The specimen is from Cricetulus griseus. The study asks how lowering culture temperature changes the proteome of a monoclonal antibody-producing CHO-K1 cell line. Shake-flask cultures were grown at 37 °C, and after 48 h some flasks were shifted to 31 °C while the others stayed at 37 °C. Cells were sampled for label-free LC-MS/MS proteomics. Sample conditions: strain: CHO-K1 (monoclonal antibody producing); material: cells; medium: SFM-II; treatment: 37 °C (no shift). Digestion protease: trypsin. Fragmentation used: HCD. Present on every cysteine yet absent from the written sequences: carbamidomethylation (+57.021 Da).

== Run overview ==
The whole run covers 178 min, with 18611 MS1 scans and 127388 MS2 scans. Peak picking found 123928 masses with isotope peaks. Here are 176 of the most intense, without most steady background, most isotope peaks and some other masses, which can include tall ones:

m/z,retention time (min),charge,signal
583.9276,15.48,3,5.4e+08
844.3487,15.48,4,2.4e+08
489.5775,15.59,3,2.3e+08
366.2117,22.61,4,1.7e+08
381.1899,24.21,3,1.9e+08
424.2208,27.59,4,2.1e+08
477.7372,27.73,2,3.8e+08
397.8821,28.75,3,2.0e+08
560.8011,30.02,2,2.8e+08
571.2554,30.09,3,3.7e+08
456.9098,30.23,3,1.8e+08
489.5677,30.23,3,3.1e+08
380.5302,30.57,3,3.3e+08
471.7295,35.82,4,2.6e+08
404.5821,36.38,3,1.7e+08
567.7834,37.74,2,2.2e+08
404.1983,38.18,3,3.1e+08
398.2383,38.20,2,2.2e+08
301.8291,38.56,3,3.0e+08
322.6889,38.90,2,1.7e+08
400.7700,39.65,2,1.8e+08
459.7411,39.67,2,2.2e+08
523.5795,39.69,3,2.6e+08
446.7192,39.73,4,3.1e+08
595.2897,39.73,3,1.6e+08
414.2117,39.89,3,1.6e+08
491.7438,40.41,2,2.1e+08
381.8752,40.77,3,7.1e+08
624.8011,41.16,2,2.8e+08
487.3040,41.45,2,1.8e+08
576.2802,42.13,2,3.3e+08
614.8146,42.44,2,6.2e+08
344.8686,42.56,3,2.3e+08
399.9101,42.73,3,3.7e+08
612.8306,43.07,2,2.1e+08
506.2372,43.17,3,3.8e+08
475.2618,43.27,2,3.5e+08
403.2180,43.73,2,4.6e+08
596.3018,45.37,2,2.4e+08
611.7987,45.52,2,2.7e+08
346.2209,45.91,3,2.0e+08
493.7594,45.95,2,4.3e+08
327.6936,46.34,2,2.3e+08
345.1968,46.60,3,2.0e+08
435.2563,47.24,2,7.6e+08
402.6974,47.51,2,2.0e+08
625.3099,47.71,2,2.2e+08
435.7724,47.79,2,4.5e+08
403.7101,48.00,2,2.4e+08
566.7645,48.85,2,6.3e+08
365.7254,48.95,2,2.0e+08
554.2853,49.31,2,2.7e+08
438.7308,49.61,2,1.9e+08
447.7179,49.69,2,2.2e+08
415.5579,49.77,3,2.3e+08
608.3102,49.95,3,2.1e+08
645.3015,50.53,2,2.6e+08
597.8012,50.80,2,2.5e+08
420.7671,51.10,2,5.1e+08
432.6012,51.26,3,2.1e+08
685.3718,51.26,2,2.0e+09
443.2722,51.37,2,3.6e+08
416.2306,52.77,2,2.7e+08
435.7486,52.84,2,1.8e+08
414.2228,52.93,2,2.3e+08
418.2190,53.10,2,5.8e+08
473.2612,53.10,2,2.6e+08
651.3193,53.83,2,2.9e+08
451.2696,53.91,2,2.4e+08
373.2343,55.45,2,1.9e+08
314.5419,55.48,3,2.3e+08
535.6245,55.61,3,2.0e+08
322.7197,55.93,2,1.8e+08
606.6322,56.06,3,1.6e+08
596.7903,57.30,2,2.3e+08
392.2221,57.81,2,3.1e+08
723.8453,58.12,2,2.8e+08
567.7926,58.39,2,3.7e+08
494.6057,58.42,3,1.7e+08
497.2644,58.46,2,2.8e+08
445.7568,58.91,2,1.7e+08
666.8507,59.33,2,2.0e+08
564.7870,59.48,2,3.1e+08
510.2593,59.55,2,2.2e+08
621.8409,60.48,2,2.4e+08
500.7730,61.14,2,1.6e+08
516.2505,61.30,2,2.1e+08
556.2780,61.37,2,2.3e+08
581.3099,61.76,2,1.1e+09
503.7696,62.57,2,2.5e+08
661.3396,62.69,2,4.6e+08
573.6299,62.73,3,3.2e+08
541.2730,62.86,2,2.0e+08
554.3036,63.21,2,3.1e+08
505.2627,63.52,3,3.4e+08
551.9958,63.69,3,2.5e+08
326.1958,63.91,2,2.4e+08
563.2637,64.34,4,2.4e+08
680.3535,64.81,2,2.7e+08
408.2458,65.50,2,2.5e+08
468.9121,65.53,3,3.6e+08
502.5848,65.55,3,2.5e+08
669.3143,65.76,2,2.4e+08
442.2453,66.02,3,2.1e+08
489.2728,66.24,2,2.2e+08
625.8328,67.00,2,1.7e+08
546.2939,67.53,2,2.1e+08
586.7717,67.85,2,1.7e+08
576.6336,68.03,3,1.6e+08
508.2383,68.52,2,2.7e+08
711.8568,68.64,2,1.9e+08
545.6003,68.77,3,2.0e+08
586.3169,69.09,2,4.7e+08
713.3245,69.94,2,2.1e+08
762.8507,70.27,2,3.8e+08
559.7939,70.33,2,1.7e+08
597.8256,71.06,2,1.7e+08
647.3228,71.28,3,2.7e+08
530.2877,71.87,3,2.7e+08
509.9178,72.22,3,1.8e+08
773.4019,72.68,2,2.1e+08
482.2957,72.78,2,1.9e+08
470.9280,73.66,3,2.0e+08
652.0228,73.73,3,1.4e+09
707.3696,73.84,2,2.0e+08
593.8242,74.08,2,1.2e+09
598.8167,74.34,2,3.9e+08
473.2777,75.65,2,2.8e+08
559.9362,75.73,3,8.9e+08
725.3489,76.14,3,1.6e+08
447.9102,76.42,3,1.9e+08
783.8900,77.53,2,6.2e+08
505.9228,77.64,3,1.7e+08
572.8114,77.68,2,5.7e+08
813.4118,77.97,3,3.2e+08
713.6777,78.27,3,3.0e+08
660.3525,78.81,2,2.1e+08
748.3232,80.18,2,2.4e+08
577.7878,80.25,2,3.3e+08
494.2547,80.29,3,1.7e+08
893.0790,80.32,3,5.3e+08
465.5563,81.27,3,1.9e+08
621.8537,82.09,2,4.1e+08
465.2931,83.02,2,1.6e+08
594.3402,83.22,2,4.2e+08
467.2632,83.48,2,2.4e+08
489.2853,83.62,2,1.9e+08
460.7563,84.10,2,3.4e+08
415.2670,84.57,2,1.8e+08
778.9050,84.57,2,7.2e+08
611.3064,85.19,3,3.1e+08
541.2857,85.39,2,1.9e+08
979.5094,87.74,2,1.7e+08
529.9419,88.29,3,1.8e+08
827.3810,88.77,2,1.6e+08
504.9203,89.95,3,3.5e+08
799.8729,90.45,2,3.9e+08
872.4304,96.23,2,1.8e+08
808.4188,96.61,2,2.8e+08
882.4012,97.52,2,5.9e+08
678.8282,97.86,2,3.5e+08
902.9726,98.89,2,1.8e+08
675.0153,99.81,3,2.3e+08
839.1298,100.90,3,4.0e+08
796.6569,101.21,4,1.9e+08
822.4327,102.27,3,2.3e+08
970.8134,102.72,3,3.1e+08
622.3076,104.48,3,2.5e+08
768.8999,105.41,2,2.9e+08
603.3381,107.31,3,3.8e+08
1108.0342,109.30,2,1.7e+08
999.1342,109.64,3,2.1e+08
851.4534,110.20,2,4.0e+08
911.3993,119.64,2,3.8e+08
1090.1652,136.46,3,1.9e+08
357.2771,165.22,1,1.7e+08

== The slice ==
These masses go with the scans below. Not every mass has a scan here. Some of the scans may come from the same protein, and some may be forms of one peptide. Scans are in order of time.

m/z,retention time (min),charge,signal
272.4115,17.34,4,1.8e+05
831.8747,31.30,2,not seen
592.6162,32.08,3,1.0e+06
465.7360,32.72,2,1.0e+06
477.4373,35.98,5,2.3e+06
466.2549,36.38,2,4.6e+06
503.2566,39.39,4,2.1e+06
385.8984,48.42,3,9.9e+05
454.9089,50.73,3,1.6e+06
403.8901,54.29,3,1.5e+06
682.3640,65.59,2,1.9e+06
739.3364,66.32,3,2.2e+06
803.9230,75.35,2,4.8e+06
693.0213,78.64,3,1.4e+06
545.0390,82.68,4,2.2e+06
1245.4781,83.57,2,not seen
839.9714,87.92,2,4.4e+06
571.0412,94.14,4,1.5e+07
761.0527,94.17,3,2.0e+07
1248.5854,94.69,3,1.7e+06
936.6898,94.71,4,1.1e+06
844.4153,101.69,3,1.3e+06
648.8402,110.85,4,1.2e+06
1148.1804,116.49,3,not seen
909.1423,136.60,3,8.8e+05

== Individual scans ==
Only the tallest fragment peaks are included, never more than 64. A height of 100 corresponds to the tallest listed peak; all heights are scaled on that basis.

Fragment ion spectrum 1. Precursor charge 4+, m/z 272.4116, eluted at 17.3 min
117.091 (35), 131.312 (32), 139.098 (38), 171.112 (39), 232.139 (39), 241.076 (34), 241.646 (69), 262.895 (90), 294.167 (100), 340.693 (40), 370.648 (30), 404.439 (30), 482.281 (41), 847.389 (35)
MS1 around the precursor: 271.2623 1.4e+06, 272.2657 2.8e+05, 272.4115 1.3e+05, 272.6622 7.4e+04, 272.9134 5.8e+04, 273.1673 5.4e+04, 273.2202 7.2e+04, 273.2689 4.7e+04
Interpreted peaks:
232.139 y2 +GR
482.281 y4 +HI
241.646 y4^2
340.693 y6^2 +PT
294.167 b2 +RH
171.112 int. IG
First choice: RHLPTHIGR
Reliability: high
Runners-up: none found

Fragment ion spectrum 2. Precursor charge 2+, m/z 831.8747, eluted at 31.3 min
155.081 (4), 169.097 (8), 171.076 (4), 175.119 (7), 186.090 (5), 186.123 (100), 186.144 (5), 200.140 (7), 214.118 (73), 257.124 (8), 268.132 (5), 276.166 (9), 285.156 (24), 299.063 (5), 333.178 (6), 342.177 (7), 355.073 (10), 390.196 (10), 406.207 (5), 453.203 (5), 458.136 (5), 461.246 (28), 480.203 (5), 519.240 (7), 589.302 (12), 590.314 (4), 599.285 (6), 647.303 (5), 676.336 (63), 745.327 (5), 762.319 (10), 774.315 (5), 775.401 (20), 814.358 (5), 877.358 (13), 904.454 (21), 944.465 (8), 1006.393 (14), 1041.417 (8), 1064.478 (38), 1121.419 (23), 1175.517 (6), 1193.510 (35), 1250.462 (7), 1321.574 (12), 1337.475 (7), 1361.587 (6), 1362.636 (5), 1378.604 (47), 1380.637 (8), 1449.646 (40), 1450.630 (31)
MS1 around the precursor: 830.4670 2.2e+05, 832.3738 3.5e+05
Interpreted peaks:
175.119 y1 +R
276.166 y2 +T
461.246 y4 +GQ
589.302 y5 +Q
676.336 y6 +S
775.401 y7 +V
904.454 y8 +E
1064.478 y9 +C
1193.510 y10 +E
1321.574 y11 +Q
1378.604 y12 +G
1449.646 y13 +A
214.118 b2 +NV
285.156 b3 +A
342.177 b4 +G
599.285 b6 +QE
1175.517 y10-H2O
1361.587 y12-NH3
268.132 b3-NH3
453.203 b5-NH3
186.123 a2
257.124 int. AGQ
First choice: NVAGQECEVSQGQTR
Reliability: high
Runners-up: none found
Further peaks fit a co-eluting peptide: NVAKPGVTSTSDSEDEDDQEGGEK, 3+, precursor 832.03. Ions: y3 333.178, y4 390.196, y5 519.240, y6 647.303, y8 877.358, y9 1006.393, y10 1121.419, y11 1250.462

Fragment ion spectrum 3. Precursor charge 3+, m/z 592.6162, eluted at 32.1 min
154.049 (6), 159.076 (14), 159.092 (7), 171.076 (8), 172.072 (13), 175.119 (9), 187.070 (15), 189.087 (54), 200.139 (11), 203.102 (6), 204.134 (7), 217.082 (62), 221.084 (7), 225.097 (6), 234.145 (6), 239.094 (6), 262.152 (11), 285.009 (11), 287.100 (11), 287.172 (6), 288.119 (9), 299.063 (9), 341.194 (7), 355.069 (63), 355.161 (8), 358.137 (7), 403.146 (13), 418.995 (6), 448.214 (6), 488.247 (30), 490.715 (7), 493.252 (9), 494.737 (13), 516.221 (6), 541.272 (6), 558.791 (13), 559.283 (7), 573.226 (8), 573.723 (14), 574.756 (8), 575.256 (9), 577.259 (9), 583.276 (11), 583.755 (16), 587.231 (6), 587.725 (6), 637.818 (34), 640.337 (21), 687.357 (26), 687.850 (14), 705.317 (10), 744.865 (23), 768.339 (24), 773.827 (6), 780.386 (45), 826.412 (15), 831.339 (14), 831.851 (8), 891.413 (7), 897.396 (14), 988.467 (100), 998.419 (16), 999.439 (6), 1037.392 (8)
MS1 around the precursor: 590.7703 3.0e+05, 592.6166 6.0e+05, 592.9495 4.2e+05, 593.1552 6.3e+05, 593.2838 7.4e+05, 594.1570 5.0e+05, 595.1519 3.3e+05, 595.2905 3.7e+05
Interpreted peaks:
175.119 y1 +R
448.214 y4 +ESG
577.259 y5 +E
705.317 y6 +Q
891.413 y8 +SV
988.467 y9 +P
494.737 y9^2
558.791 y10^2 +K
637.818 y12^2 +SA
687.357 y13^2 +V
744.865 y14^2 +D
780.386 y15^2 +A
217.082 b2 +SE
288.119 b3 +A
403.146 b4 +D
189.087 a2
159.076 int. SA
187.070 int. AD
200.139 int. AK
287.172 int. SAK
First choice: SEADVSAKPSVQEESGR
Reliability: high
Runners-up: none found

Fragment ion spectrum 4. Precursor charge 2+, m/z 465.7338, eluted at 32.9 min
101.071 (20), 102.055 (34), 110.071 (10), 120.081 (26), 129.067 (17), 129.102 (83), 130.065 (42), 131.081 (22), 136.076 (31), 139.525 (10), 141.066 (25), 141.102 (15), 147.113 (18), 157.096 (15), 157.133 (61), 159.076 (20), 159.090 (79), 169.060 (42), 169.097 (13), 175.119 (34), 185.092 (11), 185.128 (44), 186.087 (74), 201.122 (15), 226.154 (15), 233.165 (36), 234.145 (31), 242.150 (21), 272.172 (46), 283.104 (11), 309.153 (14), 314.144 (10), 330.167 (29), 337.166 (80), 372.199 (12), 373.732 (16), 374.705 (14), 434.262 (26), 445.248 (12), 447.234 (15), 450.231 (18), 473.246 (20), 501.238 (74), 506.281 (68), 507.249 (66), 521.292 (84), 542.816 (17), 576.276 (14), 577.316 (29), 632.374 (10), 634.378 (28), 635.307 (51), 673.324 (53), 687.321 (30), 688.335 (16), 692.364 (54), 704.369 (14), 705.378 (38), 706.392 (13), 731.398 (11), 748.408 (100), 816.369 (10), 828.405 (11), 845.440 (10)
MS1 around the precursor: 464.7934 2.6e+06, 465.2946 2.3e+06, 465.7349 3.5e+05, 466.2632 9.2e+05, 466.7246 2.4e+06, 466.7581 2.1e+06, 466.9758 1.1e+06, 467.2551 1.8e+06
Interpreted peaks: no ion series assigned
First choice: unidentified
Part of the spectrum fits: SRQEWESAGQQAPHPR, 4+, precursor 466.73. Ions: y1 175.119, y2 272.172, b3 372.199, b4 501.238, y4 506.281, y5 577.316, b5 687.321, y6 705.378, b6 816.369

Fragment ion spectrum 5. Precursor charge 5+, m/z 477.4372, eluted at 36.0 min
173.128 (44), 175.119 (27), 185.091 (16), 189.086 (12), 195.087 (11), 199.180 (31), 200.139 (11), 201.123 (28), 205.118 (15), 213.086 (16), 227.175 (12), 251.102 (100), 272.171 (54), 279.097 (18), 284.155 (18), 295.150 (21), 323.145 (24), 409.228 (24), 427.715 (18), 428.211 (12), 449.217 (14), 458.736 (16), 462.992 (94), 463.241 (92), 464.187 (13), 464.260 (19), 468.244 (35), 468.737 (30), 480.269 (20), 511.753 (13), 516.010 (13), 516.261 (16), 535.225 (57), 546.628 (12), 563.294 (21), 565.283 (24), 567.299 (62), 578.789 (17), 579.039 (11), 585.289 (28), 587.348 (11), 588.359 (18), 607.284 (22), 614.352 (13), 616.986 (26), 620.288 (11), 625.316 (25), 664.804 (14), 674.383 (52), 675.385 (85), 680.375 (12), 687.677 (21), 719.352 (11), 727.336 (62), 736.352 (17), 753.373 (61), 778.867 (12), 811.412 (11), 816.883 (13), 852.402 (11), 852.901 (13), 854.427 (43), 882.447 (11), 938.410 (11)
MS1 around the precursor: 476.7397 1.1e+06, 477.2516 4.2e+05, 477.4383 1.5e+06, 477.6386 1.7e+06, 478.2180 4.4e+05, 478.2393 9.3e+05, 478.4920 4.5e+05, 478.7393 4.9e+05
Interpreted peaks:
175.119 y1 +R
272.171 y2 +P
409.228 y3 +H
205.118 y3^2
480.269 y4 +A
567.299 y5 +S
284.155 y5^2
680.375 y6 +L
616.986 y16^3
687.677 y18^3 +PD
323.145 b4
535.225 b6 +PD
778.867 b15^2
852.402 b16^2 +F
463.241 y4-NH3
295.150 a4
852.901 b16^2 isotope
First choice: AGGHPDPDKNRPNAEFLSAHPR
Reliability: fairly high
Runners-up: none found

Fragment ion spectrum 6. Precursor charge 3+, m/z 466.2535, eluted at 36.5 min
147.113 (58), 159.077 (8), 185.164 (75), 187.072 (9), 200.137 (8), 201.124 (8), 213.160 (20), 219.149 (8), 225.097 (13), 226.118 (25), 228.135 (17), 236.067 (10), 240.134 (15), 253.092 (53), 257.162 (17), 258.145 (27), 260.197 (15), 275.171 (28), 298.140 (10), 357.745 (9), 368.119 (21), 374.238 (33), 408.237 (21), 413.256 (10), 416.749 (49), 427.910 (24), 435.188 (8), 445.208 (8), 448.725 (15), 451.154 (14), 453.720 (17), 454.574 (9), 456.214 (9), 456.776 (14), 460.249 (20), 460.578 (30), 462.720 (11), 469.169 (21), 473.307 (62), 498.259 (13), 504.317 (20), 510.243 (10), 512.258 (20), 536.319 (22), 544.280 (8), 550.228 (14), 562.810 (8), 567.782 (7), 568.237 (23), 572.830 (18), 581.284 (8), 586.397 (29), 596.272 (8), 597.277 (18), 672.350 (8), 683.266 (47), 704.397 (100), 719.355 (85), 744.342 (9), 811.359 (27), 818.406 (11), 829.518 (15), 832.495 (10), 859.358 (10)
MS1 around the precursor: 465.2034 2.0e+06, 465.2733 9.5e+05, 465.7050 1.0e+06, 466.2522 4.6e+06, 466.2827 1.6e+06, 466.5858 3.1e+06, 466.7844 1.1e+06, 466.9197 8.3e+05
Interpreted peaks:
147.113 y1 +K
275.171 y2 +Q
374.238 y3 +V
473.307 y4 +V
586.397 y5 +I
357.745 y6^2 +K
829.518 y7 +D
572.830 y10^2 +DTV
427.910 y11^3 +H
253.092 b2 +DH
368.119 b3 +D
469.169 b4 +T
568.237 b5 +V
683.266 b6 +D
811.359 b7 +K
462.720 b8^2 +I
512.258 b9^2 +V
257.162 y2-H2O
258.145 y2-NH3
451.154 b4-H2O
550.228 b5-H2O
453.720 b8-H2O^2
225.097 a2
460.249 precursor-H2O^3
460.578 precursor-NH3^3
185.164 int. IV-CO
200.137 int. VQ-CO
201.124 int. TV
213.160 int. IV
228.135 int. VQ
First choice: DHDTVDKIVVQK
Reliability: high
Runners-up: none found

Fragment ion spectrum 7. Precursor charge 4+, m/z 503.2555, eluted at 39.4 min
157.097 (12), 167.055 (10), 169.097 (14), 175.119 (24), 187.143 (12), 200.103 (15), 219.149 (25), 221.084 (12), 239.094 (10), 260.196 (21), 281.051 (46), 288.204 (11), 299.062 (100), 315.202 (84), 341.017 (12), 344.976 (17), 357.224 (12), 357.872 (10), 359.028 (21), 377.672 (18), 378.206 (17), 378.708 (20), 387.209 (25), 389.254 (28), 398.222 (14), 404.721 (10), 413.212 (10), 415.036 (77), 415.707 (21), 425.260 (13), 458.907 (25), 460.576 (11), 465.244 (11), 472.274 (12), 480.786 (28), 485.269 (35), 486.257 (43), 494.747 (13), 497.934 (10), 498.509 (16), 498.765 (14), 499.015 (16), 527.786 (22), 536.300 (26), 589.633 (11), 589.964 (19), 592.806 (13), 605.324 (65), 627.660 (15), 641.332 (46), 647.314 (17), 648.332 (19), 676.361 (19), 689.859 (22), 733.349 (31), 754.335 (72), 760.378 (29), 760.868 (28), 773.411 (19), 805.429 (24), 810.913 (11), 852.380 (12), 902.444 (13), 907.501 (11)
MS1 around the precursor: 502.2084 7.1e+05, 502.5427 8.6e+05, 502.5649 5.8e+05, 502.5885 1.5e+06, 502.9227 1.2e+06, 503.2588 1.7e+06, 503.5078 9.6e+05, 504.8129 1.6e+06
Interpreted peaks: no ion series assigned
First choice: not identified

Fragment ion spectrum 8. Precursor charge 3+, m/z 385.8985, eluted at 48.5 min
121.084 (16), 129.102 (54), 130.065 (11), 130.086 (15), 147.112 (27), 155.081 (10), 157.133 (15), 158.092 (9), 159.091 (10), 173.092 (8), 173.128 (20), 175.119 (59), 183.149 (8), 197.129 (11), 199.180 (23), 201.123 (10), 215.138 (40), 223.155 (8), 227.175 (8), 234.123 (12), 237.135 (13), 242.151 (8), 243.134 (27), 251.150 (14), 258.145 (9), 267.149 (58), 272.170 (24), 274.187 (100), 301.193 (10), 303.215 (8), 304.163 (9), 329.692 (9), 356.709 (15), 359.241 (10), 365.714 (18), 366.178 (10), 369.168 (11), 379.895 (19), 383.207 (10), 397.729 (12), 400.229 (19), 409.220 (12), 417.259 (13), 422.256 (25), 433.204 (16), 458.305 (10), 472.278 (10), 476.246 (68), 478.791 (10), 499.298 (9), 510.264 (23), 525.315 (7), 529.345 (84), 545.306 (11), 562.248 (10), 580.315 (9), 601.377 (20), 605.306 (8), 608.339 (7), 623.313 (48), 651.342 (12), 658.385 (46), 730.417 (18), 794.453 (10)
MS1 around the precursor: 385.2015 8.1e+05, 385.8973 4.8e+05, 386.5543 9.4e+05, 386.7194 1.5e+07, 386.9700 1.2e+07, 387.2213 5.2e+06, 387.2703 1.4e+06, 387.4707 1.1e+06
Interpreted peaks:
175.119 y1 +R
303.215 y2 +K
417.259 y3 +N
601.377 y5 +AL
301.193 y5^2
730.417 y6 +E
365.714 y6^2
422.256 y7^2 +I
478.791 y8^2 +I
158.092 y1-NH3
400.229 y3-NH3
356.709 y6-H2O^2
608.339 b6-H2O
379.895 precursor-H2O^3
First choice: QAIIEALNKR
Reliability: high
Runners-up: none found

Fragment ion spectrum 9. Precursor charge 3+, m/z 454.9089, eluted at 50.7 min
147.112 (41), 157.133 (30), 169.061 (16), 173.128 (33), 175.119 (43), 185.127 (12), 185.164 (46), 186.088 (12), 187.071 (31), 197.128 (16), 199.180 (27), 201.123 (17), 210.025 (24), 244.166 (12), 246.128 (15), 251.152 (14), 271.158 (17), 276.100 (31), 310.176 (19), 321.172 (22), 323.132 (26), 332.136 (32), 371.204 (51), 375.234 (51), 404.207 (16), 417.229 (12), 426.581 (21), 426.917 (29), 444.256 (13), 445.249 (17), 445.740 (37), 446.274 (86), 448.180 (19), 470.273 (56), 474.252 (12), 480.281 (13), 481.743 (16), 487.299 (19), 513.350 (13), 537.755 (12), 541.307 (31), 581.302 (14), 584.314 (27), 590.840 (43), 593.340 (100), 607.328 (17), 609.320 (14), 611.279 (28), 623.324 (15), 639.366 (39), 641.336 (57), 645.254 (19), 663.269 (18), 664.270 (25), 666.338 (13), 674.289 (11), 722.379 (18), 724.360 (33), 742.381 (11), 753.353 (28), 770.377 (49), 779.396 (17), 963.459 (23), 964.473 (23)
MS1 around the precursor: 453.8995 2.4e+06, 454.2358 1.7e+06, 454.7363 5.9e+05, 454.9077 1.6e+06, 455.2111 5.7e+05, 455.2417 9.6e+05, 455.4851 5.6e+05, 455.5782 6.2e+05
Interpreted peaks:
175.119 y1 +R
375.234 y3 +TV
446.274 y4 +A
593.340 y5 +F
722.379 y6 +E
779.396 y7 +G
371.204 b3 +RVD
470.273 b4 +V
584.314 b5 +N
641.336 b6 +G
321.172 b6^2
770.377 b7 +E
623.324 b6-H2O
753.353 b7-NH3
742.381 a7
448.180 int. NGEF
First choice: RVDVNGEFATVR
Reliability: high
Runners-up: none found

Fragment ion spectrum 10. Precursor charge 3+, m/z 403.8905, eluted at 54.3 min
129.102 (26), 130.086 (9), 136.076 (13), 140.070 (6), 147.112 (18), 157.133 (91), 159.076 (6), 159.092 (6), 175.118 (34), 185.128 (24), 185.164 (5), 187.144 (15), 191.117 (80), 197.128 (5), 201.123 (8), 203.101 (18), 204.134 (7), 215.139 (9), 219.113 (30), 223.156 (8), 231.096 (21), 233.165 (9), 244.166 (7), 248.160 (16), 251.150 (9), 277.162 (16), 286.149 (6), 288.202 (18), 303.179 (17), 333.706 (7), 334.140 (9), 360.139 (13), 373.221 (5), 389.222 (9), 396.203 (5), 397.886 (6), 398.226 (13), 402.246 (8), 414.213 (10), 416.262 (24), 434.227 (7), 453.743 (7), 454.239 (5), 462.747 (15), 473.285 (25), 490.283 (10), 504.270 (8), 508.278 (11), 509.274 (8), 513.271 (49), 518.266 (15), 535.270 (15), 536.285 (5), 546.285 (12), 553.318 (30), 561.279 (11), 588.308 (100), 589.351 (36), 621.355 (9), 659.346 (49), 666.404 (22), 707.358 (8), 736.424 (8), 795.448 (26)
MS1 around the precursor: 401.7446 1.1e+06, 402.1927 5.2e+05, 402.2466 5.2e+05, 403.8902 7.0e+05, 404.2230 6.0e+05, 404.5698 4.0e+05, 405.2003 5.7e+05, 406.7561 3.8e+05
Interpreted peaks:
175.118 y1 +R
303.179 y2 +Q
416.262 y3 +L
553.318 y4 +H
277.162 y4^2
666.404 y5 +L
333.706 y5^2
795.448 y6 +E
398.226 y6^2
462.747 y7^2 +E
513.271 y8^2 +T
185.128 b2 +AL
454.239 b8^2
286.149 y2-NH3
536.285 y4-NH3
389.222 y6-H2O^2
453.743 y7-H2O^2
504.270 y8-H2O^2
509.274 b9-H2O^2
157.133 a2
397.886 precursor-H2O^3
360.139 int. TEE
First choice: ALTEELHLQR
Reliability: high
Runners-up: none found
Further peaks fit a co-eluting peptide: HIYFITGETK, 3+, precursor 403.55. Ions: y1 147.112, y2 248.160, b2 251.150, b3 414.213, y4 434.227, y5 535.270, b4 561.279

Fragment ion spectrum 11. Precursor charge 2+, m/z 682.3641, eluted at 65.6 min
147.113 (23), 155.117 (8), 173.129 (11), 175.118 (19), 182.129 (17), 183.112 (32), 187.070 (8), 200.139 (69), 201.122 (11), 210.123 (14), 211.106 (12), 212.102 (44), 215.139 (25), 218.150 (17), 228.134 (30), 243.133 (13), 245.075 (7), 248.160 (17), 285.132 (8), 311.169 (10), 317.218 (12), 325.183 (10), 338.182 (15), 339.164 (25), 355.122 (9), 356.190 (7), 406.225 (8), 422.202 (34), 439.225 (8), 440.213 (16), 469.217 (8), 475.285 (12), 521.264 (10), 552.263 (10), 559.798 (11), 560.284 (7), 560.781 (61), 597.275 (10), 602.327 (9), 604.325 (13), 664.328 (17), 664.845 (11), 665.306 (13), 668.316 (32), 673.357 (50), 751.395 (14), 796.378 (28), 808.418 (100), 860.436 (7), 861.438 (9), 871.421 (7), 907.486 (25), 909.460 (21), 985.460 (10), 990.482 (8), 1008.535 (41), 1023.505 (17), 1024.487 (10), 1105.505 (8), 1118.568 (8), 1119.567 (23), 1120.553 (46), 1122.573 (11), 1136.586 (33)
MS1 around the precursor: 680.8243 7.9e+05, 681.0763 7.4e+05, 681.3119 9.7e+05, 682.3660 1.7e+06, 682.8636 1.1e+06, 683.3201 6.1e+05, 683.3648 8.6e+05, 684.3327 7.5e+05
Interpreted peaks:
147.113 y1 +K
248.160 y2 +T
475.285 y4 +NI
604.325 y5 +E
751.395 y6 +F
808.418 y7 +G
907.486 y8 +V
1008.535 y9 +T
1136.586 y10 +Q
228.134 b2 +QV
356.190 b3 +Q
1119.567 y10-NH3
559.798 y10-H2O^2
560.284 y10-NH3^2
210.123 b2-H2O
211.106 b2-NH3
338.182 b3-H2O
339.164 b3-NH3
439.225 b4-H2O
440.213 b4-NH3
871.421 b8-H2O
200.139 a2
673.357 precursor-H2O^2
173.129 int. TV-CO
183.112 int. TV-H2O
201.122 int. TV
215.139 int. IT
First choice: QVQTVGFENITK
Reliability: high
Runners-up: none found
Further peaks fit a co-eluting peptide: LEPNLQAQMYR, 2+, precursor 681.84. Ions: y1 175.118, b2 243.133, y4 597.275, y5 668.316, y6 796.378, y7 909.460, y8 1023.505, y9 1120.553

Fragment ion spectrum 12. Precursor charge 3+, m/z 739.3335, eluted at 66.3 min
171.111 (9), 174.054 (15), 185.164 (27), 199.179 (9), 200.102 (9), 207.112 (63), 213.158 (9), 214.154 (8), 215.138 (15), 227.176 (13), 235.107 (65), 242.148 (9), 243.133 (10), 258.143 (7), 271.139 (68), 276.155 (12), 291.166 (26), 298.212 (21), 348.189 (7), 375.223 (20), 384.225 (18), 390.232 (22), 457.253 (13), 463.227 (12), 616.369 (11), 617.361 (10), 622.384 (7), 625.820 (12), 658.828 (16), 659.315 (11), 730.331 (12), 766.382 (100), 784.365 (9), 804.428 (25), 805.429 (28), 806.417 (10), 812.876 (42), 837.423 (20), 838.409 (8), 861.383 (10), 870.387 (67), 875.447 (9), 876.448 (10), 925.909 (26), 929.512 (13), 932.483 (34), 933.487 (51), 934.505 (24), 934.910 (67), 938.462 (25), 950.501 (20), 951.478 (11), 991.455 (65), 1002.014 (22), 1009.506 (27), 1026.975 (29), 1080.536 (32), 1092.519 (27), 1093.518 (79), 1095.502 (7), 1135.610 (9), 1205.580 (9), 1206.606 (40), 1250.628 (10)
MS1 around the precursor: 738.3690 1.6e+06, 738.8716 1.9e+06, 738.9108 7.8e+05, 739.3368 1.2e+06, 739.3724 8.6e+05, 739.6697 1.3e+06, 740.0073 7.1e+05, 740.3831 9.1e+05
Interpreted peaks:
291.166 y3 +GSK
390.232 y4 +V
950.501 y9
1135.610 y11 +GK
1250.628 y12 +D
625.820 y12^2
784.365 y15^2 +SDD
812.876 y16^2 +G
870.387 y17^2 +D
934.910 y18^2 +E
991.455 y19^2 +L
1026.975 y20^2 +A
235.107 b2 +YA
348.189 b3 +L
932.483 y9-H2O
861.383 y17-H2O^2
925.909 y18-H2O^2
207.112 a2
185.164 int. IV-CO
199.179 int. LI-CO
213.158 int. IV
215.138 int. LE-CO
227.176 int. LI
243.133 int. LE
First choice: YALEDGSDDDGKSCSLIVGSK
Reliability: high
Runners-up: none found
Further peaks fit a co-eluting peptide: AAQLCGAGMAAVVEK, 2+, precursor 738.37. Ions: b3 271.139, y2 276.155, y3 375.223, b4 384.225, y6 616.369, y8 804.428, y11 1092.519

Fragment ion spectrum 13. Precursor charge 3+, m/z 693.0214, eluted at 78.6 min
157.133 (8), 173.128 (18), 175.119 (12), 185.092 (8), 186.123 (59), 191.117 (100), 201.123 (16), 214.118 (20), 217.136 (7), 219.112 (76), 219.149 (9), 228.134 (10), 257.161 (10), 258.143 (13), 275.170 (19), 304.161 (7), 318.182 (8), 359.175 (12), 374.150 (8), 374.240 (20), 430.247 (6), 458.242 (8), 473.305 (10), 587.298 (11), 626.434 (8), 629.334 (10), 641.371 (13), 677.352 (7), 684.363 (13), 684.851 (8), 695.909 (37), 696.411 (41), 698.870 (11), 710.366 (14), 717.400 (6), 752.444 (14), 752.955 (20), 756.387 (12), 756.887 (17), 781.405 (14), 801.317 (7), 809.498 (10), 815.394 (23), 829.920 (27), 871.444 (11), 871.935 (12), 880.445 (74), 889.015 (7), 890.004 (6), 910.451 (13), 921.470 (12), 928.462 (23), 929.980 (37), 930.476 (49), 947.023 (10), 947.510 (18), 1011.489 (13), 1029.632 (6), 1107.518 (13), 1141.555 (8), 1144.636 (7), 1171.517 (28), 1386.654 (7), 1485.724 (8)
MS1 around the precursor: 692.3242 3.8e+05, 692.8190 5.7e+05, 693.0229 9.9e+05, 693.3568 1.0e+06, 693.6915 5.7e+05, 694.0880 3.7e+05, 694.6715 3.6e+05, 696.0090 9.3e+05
Relative to scan 6, the neutral mass is about 680.30 Da heavier. The peaks in common include that scan's y2, y3 and y4.
Interpreted peaks:
275.170 y2 +QK
374.240 y3 +V
473.305 y4 +V
1029.632 y9
698.870 y12^2 +DHD
756.387 y13^2 +D
829.920 y14^2 +F
880.445 y15^2 +T
587.298 y15^3
929.980 y16^2 +V
219.112 b2 +AF
318.182 b3 +V
257.161 y2-H2O
258.143 y2-NH3
871.444 y15-H2O^2
871.935 y15-NH3^2
921.470 y16-NH3^2
191.117 a2
173.128 int. VT-CO
201.123 int. VT
228.134 int. VQ
756.887 y13^2 isotope
930.476 y16^2 isotope
First choice: AFVTFDDHDTVDKIVVQK
Reliability: high
Runners-up: none found

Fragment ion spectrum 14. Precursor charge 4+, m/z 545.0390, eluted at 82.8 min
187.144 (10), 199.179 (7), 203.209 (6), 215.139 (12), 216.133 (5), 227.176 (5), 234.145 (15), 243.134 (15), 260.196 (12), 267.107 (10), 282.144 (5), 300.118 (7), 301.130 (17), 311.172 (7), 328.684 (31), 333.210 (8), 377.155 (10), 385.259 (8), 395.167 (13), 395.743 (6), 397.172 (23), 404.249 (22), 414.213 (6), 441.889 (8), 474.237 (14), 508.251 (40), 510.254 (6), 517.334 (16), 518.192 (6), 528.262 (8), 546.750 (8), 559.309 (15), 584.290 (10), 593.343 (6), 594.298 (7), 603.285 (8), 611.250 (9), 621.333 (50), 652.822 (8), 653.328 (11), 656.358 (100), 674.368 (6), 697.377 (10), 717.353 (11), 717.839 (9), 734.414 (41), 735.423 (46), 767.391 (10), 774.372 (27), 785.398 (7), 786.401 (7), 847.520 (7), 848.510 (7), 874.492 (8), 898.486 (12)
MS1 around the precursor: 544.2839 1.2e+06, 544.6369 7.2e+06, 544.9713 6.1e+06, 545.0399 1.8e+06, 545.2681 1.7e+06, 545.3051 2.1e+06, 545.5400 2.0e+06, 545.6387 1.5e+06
Interpreted peaks:
234.145 y2 +SK
333.210 y3 +V
404.249 y4 +A
517.334 y5 +L
546.750 b10^2
603.285 b11^2 +I
652.822 b12^2 +V
717.353 b13^2 +E
774.372 b14^2 +N
216.133 y2-H2O
653.328 b12^2 isotope
First choice: IGHTGMETQHIVENILAVSK
Reliability: fairly high
Runners-up: none found
Further peaks fit a co-eluting peptide: HEQILILEPPSDLK, 3+, precursor 544.64. Ions: y2 260.196, b2 267.107, b3 395.167, b4 508.251, y5 559.309, b5 621.333, y6 656.358, b6 734.414, y7 785.398, y8 898.486

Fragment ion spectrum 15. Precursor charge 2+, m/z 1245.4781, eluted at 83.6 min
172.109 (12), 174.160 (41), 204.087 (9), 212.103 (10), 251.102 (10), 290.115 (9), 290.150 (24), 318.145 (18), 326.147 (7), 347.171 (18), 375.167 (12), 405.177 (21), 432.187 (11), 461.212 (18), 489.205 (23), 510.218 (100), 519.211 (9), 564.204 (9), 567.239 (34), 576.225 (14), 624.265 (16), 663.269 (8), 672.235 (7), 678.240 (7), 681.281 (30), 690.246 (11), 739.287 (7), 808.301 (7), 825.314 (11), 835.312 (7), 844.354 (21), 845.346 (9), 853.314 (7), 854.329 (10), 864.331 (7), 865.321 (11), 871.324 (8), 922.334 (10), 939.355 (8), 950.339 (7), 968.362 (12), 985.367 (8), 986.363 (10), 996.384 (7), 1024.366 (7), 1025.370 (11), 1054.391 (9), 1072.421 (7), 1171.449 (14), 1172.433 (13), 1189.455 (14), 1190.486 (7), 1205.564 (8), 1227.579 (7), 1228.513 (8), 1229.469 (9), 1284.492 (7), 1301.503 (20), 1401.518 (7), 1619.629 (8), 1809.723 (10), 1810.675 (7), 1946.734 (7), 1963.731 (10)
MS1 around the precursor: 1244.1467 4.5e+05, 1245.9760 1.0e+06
Interpreted peaks:
510.218 y5
567.239 y6 +G
624.265 y7 +G
681.281 y8 +G
844.354 y9 +Y
1072.421 y12 +GGN
1301.503 y15 +GGD
1619.629 y18 +NGF
871.324 b10
985.367 b11 +N
1189.455 b13 +GF
663.269 y8-H2O
1284.492 y15-NH3
290.115 b3-H2O
690.246 b9-H2O
853.314 b10-H2O
1024.366 b12-H2O
1025.370 b12-NH3
1171.449 b13-H2O
1172.433 b13-NH3
1229.469 b14-NH3
1401.518 b16-NH3
1963.731 b23-NH3
212.103 int. GGP
251.102 int. SY
318.145 int. PGY
375.167 int. GPGY
405.177 int. PGYS
986.363 b11 isotope
First choice: GSYGGGDGGYNGFGGDGGNYGGGPGYSS
Reliability: fairly high
Runners-up: none found

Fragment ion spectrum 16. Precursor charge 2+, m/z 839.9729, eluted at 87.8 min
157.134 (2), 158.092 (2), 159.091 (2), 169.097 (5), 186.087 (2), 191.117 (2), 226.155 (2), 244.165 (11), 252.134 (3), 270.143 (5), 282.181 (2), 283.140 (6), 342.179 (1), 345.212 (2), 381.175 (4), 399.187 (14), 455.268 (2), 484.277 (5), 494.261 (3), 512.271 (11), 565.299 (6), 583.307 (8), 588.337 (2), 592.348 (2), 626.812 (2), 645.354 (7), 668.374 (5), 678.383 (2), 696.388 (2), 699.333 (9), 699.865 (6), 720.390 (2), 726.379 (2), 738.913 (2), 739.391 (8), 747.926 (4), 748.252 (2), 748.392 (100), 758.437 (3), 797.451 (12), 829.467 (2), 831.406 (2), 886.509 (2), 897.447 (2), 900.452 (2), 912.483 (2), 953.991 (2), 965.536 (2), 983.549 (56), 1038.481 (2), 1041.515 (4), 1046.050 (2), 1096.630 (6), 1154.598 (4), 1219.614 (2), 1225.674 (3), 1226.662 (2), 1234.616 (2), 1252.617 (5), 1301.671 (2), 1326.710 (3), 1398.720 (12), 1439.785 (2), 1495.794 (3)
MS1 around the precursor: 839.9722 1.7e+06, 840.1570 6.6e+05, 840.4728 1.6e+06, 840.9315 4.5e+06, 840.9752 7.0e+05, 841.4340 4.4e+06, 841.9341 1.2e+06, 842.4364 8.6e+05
Interpreted peaks:
588.337 y6
645.354 y7 +G
758.437 y8 +L
829.467 y9 +A
886.509 y10 +G
983.549 y11 +P
1096.630 y12 +I
1225.674 y13 +E
1326.710 y14 +T
282.181 b3 +ALP
583.307 b6 +ATE
696.388 b7 +I
965.536 y11-H2O
738.913 y16-H2O^2
739.391 y16-NH3^2
565.299 b6-H2O
678.383 b7-H2O
157.134 a2
252.134 int. PAT-H2O
270.143 int. PAT
399.187 int. PATE
512.271 int. PATEI
First choice: ALPATEIPGALGPVTSGK
Reliability: high
Runners-up: none found
Further peaks fit a co-eluting peptide: NAPPFLEDPNQLTPK, 2+, precursor 840.93. Ions: b2 186.087, y2 244.165, b3 283.140, y3 345.212, y7 797.451, y9 1041.515, y10 1154.598, y11 1301.671, y12 1398.720

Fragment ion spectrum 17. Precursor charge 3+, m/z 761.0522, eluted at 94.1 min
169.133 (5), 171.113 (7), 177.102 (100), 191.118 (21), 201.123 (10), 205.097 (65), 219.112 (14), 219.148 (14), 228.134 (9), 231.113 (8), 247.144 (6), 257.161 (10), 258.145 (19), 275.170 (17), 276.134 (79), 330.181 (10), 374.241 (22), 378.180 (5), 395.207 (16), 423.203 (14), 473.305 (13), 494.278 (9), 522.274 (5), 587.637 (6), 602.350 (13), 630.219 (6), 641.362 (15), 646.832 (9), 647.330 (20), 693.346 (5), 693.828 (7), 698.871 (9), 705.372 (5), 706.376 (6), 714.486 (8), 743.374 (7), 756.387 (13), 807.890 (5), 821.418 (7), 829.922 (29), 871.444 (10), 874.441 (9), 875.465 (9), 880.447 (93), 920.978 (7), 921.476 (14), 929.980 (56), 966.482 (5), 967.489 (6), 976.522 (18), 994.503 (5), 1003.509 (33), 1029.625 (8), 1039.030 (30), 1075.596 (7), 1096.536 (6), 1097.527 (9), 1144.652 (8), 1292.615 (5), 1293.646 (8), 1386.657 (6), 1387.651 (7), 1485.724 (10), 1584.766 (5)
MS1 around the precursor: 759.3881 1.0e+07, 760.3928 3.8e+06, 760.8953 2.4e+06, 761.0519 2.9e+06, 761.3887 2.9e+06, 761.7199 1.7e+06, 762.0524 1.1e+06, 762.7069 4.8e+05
Relative to scan 13, the neutral mass is about 204.09 Da heavier. Shared peaks include that scan's y3, y4, y9, y12^2, y13^2, y14^2, y15^2 and y16^2. Moved by the same mass: scan 13's b2 to 423.203 (b4 here), b3 to 522.274 (b5 here).
Interpreted peaks:
275.170 y2 +QK
374.241 y3 +V
473.305 y4 +V
714.486 y6 +KI
1029.625 y9 +TVD
1144.652 y10 +D
641.362 y11^2 +H
698.871 y12^2 +D
756.387 y13^2 +D
829.922 y14^2 +F
880.447 y15^2 +T
929.980 y16^2 +V
1003.509 y17^2 +F
1039.030 y18^2 +A
205.097 b2 +GF
276.134 b3 +A
423.203 b4 +F
522.274 b5 +V
257.161 y2-H2O
258.145 y2-NH3
821.418 y14-NH3^2
871.444 y15-H2O^2
920.978 y16-H2O^2
921.476 y16-NH3^2
994.503 y17-H2O^2
177.102 a2
395.207 a4
494.278 a5
191.118 int. FA-CO
201.123 int. VT
219.112 int. FA
219.148 int. FV-CO
228.134 int. VQ
247.144 int. FV
First choice: GFAFVTFDDHDTVDKIVVQK
Reliability: high
Runners-up: none found

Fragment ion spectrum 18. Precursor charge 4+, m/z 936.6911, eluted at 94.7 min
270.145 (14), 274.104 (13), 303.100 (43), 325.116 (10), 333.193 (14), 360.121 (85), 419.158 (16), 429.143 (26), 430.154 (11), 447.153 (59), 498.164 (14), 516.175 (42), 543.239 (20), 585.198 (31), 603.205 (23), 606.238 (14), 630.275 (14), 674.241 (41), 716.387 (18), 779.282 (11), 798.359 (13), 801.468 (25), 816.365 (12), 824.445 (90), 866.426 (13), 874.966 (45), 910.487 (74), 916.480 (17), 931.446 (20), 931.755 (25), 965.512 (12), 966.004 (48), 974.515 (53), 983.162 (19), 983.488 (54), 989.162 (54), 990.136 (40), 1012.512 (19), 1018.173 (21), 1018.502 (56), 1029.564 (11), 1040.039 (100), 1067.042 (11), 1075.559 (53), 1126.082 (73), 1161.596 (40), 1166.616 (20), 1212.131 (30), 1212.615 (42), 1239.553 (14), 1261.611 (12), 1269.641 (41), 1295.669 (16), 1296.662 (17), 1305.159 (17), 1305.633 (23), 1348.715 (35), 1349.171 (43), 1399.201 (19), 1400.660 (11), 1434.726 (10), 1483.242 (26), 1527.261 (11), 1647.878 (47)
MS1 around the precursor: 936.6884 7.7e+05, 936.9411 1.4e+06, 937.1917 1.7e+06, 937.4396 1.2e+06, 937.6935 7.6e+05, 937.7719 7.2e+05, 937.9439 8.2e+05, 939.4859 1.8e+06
Interpreted peaks:
801.468 y6
916.480 y7 +D
1029.564 y8 +L
1166.616 y9 +H
1295.669 y10 +E
1647.878 y14
824.445 y14^2
874.966 y15^2 +T
910.487 y16^2 +A
974.515 y17^2 +Q
1040.039 y18^2 +M
1075.559 y19^2 +A
1126.082 y20^2 +T
1161.596 y21^2 +A
1212.131 y22^2 +T
1269.641 y23^2 +D
1305.159 y24^2 +A
1399.201 y26^2 +TS
1434.726 y27^2 +A
1483.242 y28^2 +P
989.162 y28^3
1018.173 y29^3 +S
303.100 b2 +[Acetyl]-ME
360.121 b3 +G
447.153 b4 +S
779.282 b8
965.512 y17-H2O^2
966.004 y17-NH3^2
1067.042 y19-NH3^2
1296.662 y24-NH3^2
429.143 b4-H2O
516.175 b5-H2O
603.205 b6-H2O
674.241 b7-H2O
419.158 a4
270.145 int. PAT
274.104 int. EGS
543.239 int. PATSAD
1018.502 y29^3 isotope
First choice: [Acetyl]-MEGSSSASPATSADTATAMQATPAALEHLDQEQIKR
Reliability: high
Runners-up: none found

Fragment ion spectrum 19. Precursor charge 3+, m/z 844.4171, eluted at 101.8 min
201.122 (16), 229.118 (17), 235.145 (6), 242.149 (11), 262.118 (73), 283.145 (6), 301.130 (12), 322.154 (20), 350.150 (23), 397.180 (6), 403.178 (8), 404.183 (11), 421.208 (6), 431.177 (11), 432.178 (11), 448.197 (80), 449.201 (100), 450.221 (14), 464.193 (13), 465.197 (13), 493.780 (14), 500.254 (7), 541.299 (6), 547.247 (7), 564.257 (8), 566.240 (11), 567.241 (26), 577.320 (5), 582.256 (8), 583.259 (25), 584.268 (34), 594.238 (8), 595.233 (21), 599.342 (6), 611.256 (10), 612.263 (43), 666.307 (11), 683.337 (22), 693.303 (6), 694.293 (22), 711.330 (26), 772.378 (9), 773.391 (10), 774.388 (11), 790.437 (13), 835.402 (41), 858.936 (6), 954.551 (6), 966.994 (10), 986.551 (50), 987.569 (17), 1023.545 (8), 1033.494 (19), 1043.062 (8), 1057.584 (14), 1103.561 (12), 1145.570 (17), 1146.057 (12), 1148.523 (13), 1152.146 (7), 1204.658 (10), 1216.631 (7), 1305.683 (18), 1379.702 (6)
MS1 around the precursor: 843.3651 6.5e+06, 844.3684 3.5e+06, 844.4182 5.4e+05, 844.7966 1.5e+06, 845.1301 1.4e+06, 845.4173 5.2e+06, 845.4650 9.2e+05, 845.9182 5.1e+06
Interpreted peaks:
1033.494 y9
1148.523 y10 +D
858.936 y15^2
966.994 y17^2 +SE
1145.570 y20^2 +DEL
242.149 b2 +LQ
First choice: LQDELSEVIDIKDPDFTPATER
Reliability: low
Runners-up: none found
Further peaks fit a co-eluting peptide: VETGVLKPGM[Oxidation]VVTFAPVNVTTEVK, 3+, precursor 844.46. Ions: b2 229.118, y5 577.320, b6 599.342, y9 986.551, y10 1057.584, y11 1204.658

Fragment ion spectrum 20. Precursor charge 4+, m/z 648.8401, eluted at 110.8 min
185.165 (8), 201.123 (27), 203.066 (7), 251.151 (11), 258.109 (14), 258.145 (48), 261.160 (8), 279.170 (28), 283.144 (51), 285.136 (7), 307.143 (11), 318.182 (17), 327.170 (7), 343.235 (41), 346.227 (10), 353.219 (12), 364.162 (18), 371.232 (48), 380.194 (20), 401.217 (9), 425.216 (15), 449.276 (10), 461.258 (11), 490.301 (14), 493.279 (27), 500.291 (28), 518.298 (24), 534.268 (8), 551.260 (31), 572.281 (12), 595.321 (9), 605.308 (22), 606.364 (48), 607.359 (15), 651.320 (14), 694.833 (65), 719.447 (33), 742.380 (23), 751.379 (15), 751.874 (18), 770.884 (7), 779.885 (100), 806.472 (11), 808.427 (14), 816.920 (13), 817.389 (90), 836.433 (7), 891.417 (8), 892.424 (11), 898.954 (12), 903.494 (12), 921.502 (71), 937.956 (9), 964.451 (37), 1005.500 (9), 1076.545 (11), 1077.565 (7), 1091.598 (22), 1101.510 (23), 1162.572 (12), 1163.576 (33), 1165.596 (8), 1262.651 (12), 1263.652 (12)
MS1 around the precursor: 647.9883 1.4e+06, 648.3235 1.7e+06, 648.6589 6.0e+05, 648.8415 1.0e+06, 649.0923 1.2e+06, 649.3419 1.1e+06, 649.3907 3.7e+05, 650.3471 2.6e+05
Interpreted peaks:
307.143 y2 +CK
364.162 y3 +G
534.268 y5 +GI
605.308 y6 +A
817.389 y8 +PD
964.451 y9 +F
1101.510 y10 +H
551.260 y10^2
651.320 y12^2 +SI
694.833 y13^2 +S
751.379 y14^2 +L
779.885 y15^2 +G
836.433 y16^2 +I
380.194 b3 +LEH
493.279 b4 +L
606.364 b5 +L
719.447 b6 +I
806.472 b7 +S
921.502 b8 +D
461.258 b8^2
1091.598 b10 +IG
742.380 y14-H2O^2
770.884 y15-H2O^2
903.494 b8-H2O
201.123 int. IS
203.066 int. SD
251.151 int. HL
258.145 int. GLS
285.136 int. HF
425.216 int. SSIH
751.874 y14^2 isotope
First choice: LEHLLISDIGLSSIHFPDAGIGCK
Reliability: high
Runners-up: none found

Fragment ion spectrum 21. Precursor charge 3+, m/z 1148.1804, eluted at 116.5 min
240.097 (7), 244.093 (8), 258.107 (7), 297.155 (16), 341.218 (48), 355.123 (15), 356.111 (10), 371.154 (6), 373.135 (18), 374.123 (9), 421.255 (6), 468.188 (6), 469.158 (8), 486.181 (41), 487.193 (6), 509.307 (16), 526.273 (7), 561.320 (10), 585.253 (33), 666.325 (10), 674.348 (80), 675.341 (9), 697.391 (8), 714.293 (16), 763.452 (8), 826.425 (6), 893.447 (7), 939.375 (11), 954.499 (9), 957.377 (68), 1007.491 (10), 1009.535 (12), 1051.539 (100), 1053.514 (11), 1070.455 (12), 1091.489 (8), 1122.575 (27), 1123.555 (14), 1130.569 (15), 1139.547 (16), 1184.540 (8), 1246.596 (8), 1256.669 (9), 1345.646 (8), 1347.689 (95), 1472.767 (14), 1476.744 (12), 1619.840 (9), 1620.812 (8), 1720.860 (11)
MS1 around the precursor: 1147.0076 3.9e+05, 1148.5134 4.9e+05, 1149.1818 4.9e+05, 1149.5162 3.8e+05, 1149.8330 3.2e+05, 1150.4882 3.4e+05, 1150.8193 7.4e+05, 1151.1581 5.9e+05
Interpreted peaks: no ion series assigned
First choice: none found

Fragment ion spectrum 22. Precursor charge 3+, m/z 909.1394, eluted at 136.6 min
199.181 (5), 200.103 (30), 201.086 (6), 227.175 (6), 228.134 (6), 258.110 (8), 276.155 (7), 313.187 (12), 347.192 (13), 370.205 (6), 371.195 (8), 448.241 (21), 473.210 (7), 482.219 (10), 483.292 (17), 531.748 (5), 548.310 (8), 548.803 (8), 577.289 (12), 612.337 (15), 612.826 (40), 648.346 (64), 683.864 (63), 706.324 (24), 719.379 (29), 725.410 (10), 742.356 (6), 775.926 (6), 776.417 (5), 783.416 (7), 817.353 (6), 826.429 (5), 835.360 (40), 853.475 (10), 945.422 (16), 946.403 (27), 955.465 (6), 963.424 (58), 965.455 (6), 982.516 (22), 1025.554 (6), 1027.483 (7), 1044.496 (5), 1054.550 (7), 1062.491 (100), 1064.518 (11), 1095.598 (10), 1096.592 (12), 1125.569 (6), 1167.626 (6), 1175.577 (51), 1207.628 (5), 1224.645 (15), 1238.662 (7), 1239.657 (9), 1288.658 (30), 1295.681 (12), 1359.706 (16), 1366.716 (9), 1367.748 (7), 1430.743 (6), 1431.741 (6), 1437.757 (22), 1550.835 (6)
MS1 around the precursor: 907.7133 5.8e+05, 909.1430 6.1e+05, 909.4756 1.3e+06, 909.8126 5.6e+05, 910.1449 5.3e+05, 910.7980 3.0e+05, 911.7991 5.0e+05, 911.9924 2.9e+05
Interpreted peaks:
276.155 y2 +EK
347.192 y3 +A
448.241 y4 +T
577.289 y5 +E
706.324 y6 +E
835.360 y7 +E
963.424 y8 +Q
482.219 y8^2
1062.491 y9 +V
531.748 y9^2
1175.577 y10 +L
1288.658 y11 +L
1359.706 y12 +A
1430.743 y13 +A
200.103 b2 +AQ
313.187 b3 +L
370.205 b4 +G
483.292 b5 +L
612.337 b6 +E
725.410 b7 +L
853.475 b8 +Q
982.516 b9 +E
1095.598 b10 +L
1224.645 b11 +E
1295.681 b12 +A
1366.716 b13 +A
1437.757 b14 +A
1550.835 b15 +L
817.353 y7-H2O
945.422 y8-H2O
946.403 y8-NH3
473.210 y8-H2O^2
1207.628 b11-NH3
199.181 int. LL-CO
201.086 int. EA
227.175 int. LL
228.134 int. VQ
258.110 int. QE
371.195 int. ELQ
1096.592 b10 isotope
1431.741 y13 isotope
First choice: AQLGLELQELEAAALLVQEEETAEK
Reliability: high
Runners-up: none found

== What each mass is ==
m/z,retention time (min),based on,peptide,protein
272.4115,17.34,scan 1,RHLPTHIGR,Rsl1d1
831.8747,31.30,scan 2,NVAGQECEVSQGQTR,Shq1
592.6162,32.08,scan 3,SEADVSAKPSVQEESGR,Akap9
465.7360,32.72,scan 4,unknown,-
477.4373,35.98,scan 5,AGGHPDPDKNRPNAEFLSAHPR,Tbce
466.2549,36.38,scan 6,DHDTVDKIVVQK,Hnrnpa3
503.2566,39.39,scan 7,unknown,-
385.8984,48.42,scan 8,QAIIEALNKR,Akap9
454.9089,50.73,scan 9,RVDVNGEFATVR,Tbce
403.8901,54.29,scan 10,ALTEELHLQR,Akap9
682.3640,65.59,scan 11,QVQTVGFENITK,Tbce
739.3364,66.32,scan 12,YALEDGSDDDGKSCSLIVGSK,Tbce
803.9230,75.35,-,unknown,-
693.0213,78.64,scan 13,AFVTFDDHDTVDKIVVQK,Hnrnpa3
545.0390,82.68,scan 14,IGHTGMETQHIVENILAVSK,Rsl1d1
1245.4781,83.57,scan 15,GSYGGGDGGYNGFGGDGGNYGGGPGYSS,Hnrnpa3
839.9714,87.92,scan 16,ALPATEIPGALGPVTSGK,Rsl1d1
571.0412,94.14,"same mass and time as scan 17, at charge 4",GFAFVTFDDHDTVDKIVVQK,Hnrnpa3
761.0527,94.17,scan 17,GFAFVTFDDHDTVDKIVVQK,Hnrnpa3
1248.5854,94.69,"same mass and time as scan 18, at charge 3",[Acetyl]-MEGSSSASPATSADTATAMQATPAALEHLDQEQIKR,Rsl1d1
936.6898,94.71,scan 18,[Acetyl]-MEGSSSASPATSADTATAMQATPAALEHLDQEQIKR,Rsl1d1
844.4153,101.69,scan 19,LQDELSEVIDIKDPDFTPATER (uncertain),"Shq1, if the peptide is right"
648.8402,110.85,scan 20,LEHLLISDIGLSSIHFPDAGIGCK,Tbce
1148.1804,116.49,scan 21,unknown,-
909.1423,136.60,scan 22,AQLGLELQELEAAALLVQEEETAEK,Shq1

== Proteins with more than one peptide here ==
- Scans 1, 14, 16 and 18: 4 peptides of Ribosomal L1 domain-containing protein 1 (Rsl1d1, G3GWL7). These scans cover residues 1-36, 159-167, 212-231 and 388-405 of its 442 residues.
- Scans 2 and 22: 2 peptides of Protein SHQ1 homolog (Shq1, G3GS48). These scans cover residues 415-439 and 510-524 of its 567 residues. Scan 19 may belong here too.
- Scans 3, 8 and 10: 3 peptides of A-kinase anchor protein 9 isoform X13 (Akap9, A0A9J7F564). These scans cover residues 301-310, 876-885 and 1614-1630 of its 3715 residues.
- Scans 5, 9, 11, 12 and 20: 5 peptides of Tubulin-specific chaperone E (Tbce, A0A8C2MZP0). These scans cover residues 13-24, 89-121, 280-303 and 393-414 of its 524 residues.
- Scans 6, 13, 15 and 17: 4 peptides of Heterogeneous nuclear ribonucleoprotein A3 (Hnrnpa3, A0A8C2LP26). These scans cover residues 168-187 and 258-285 of its 379 residues.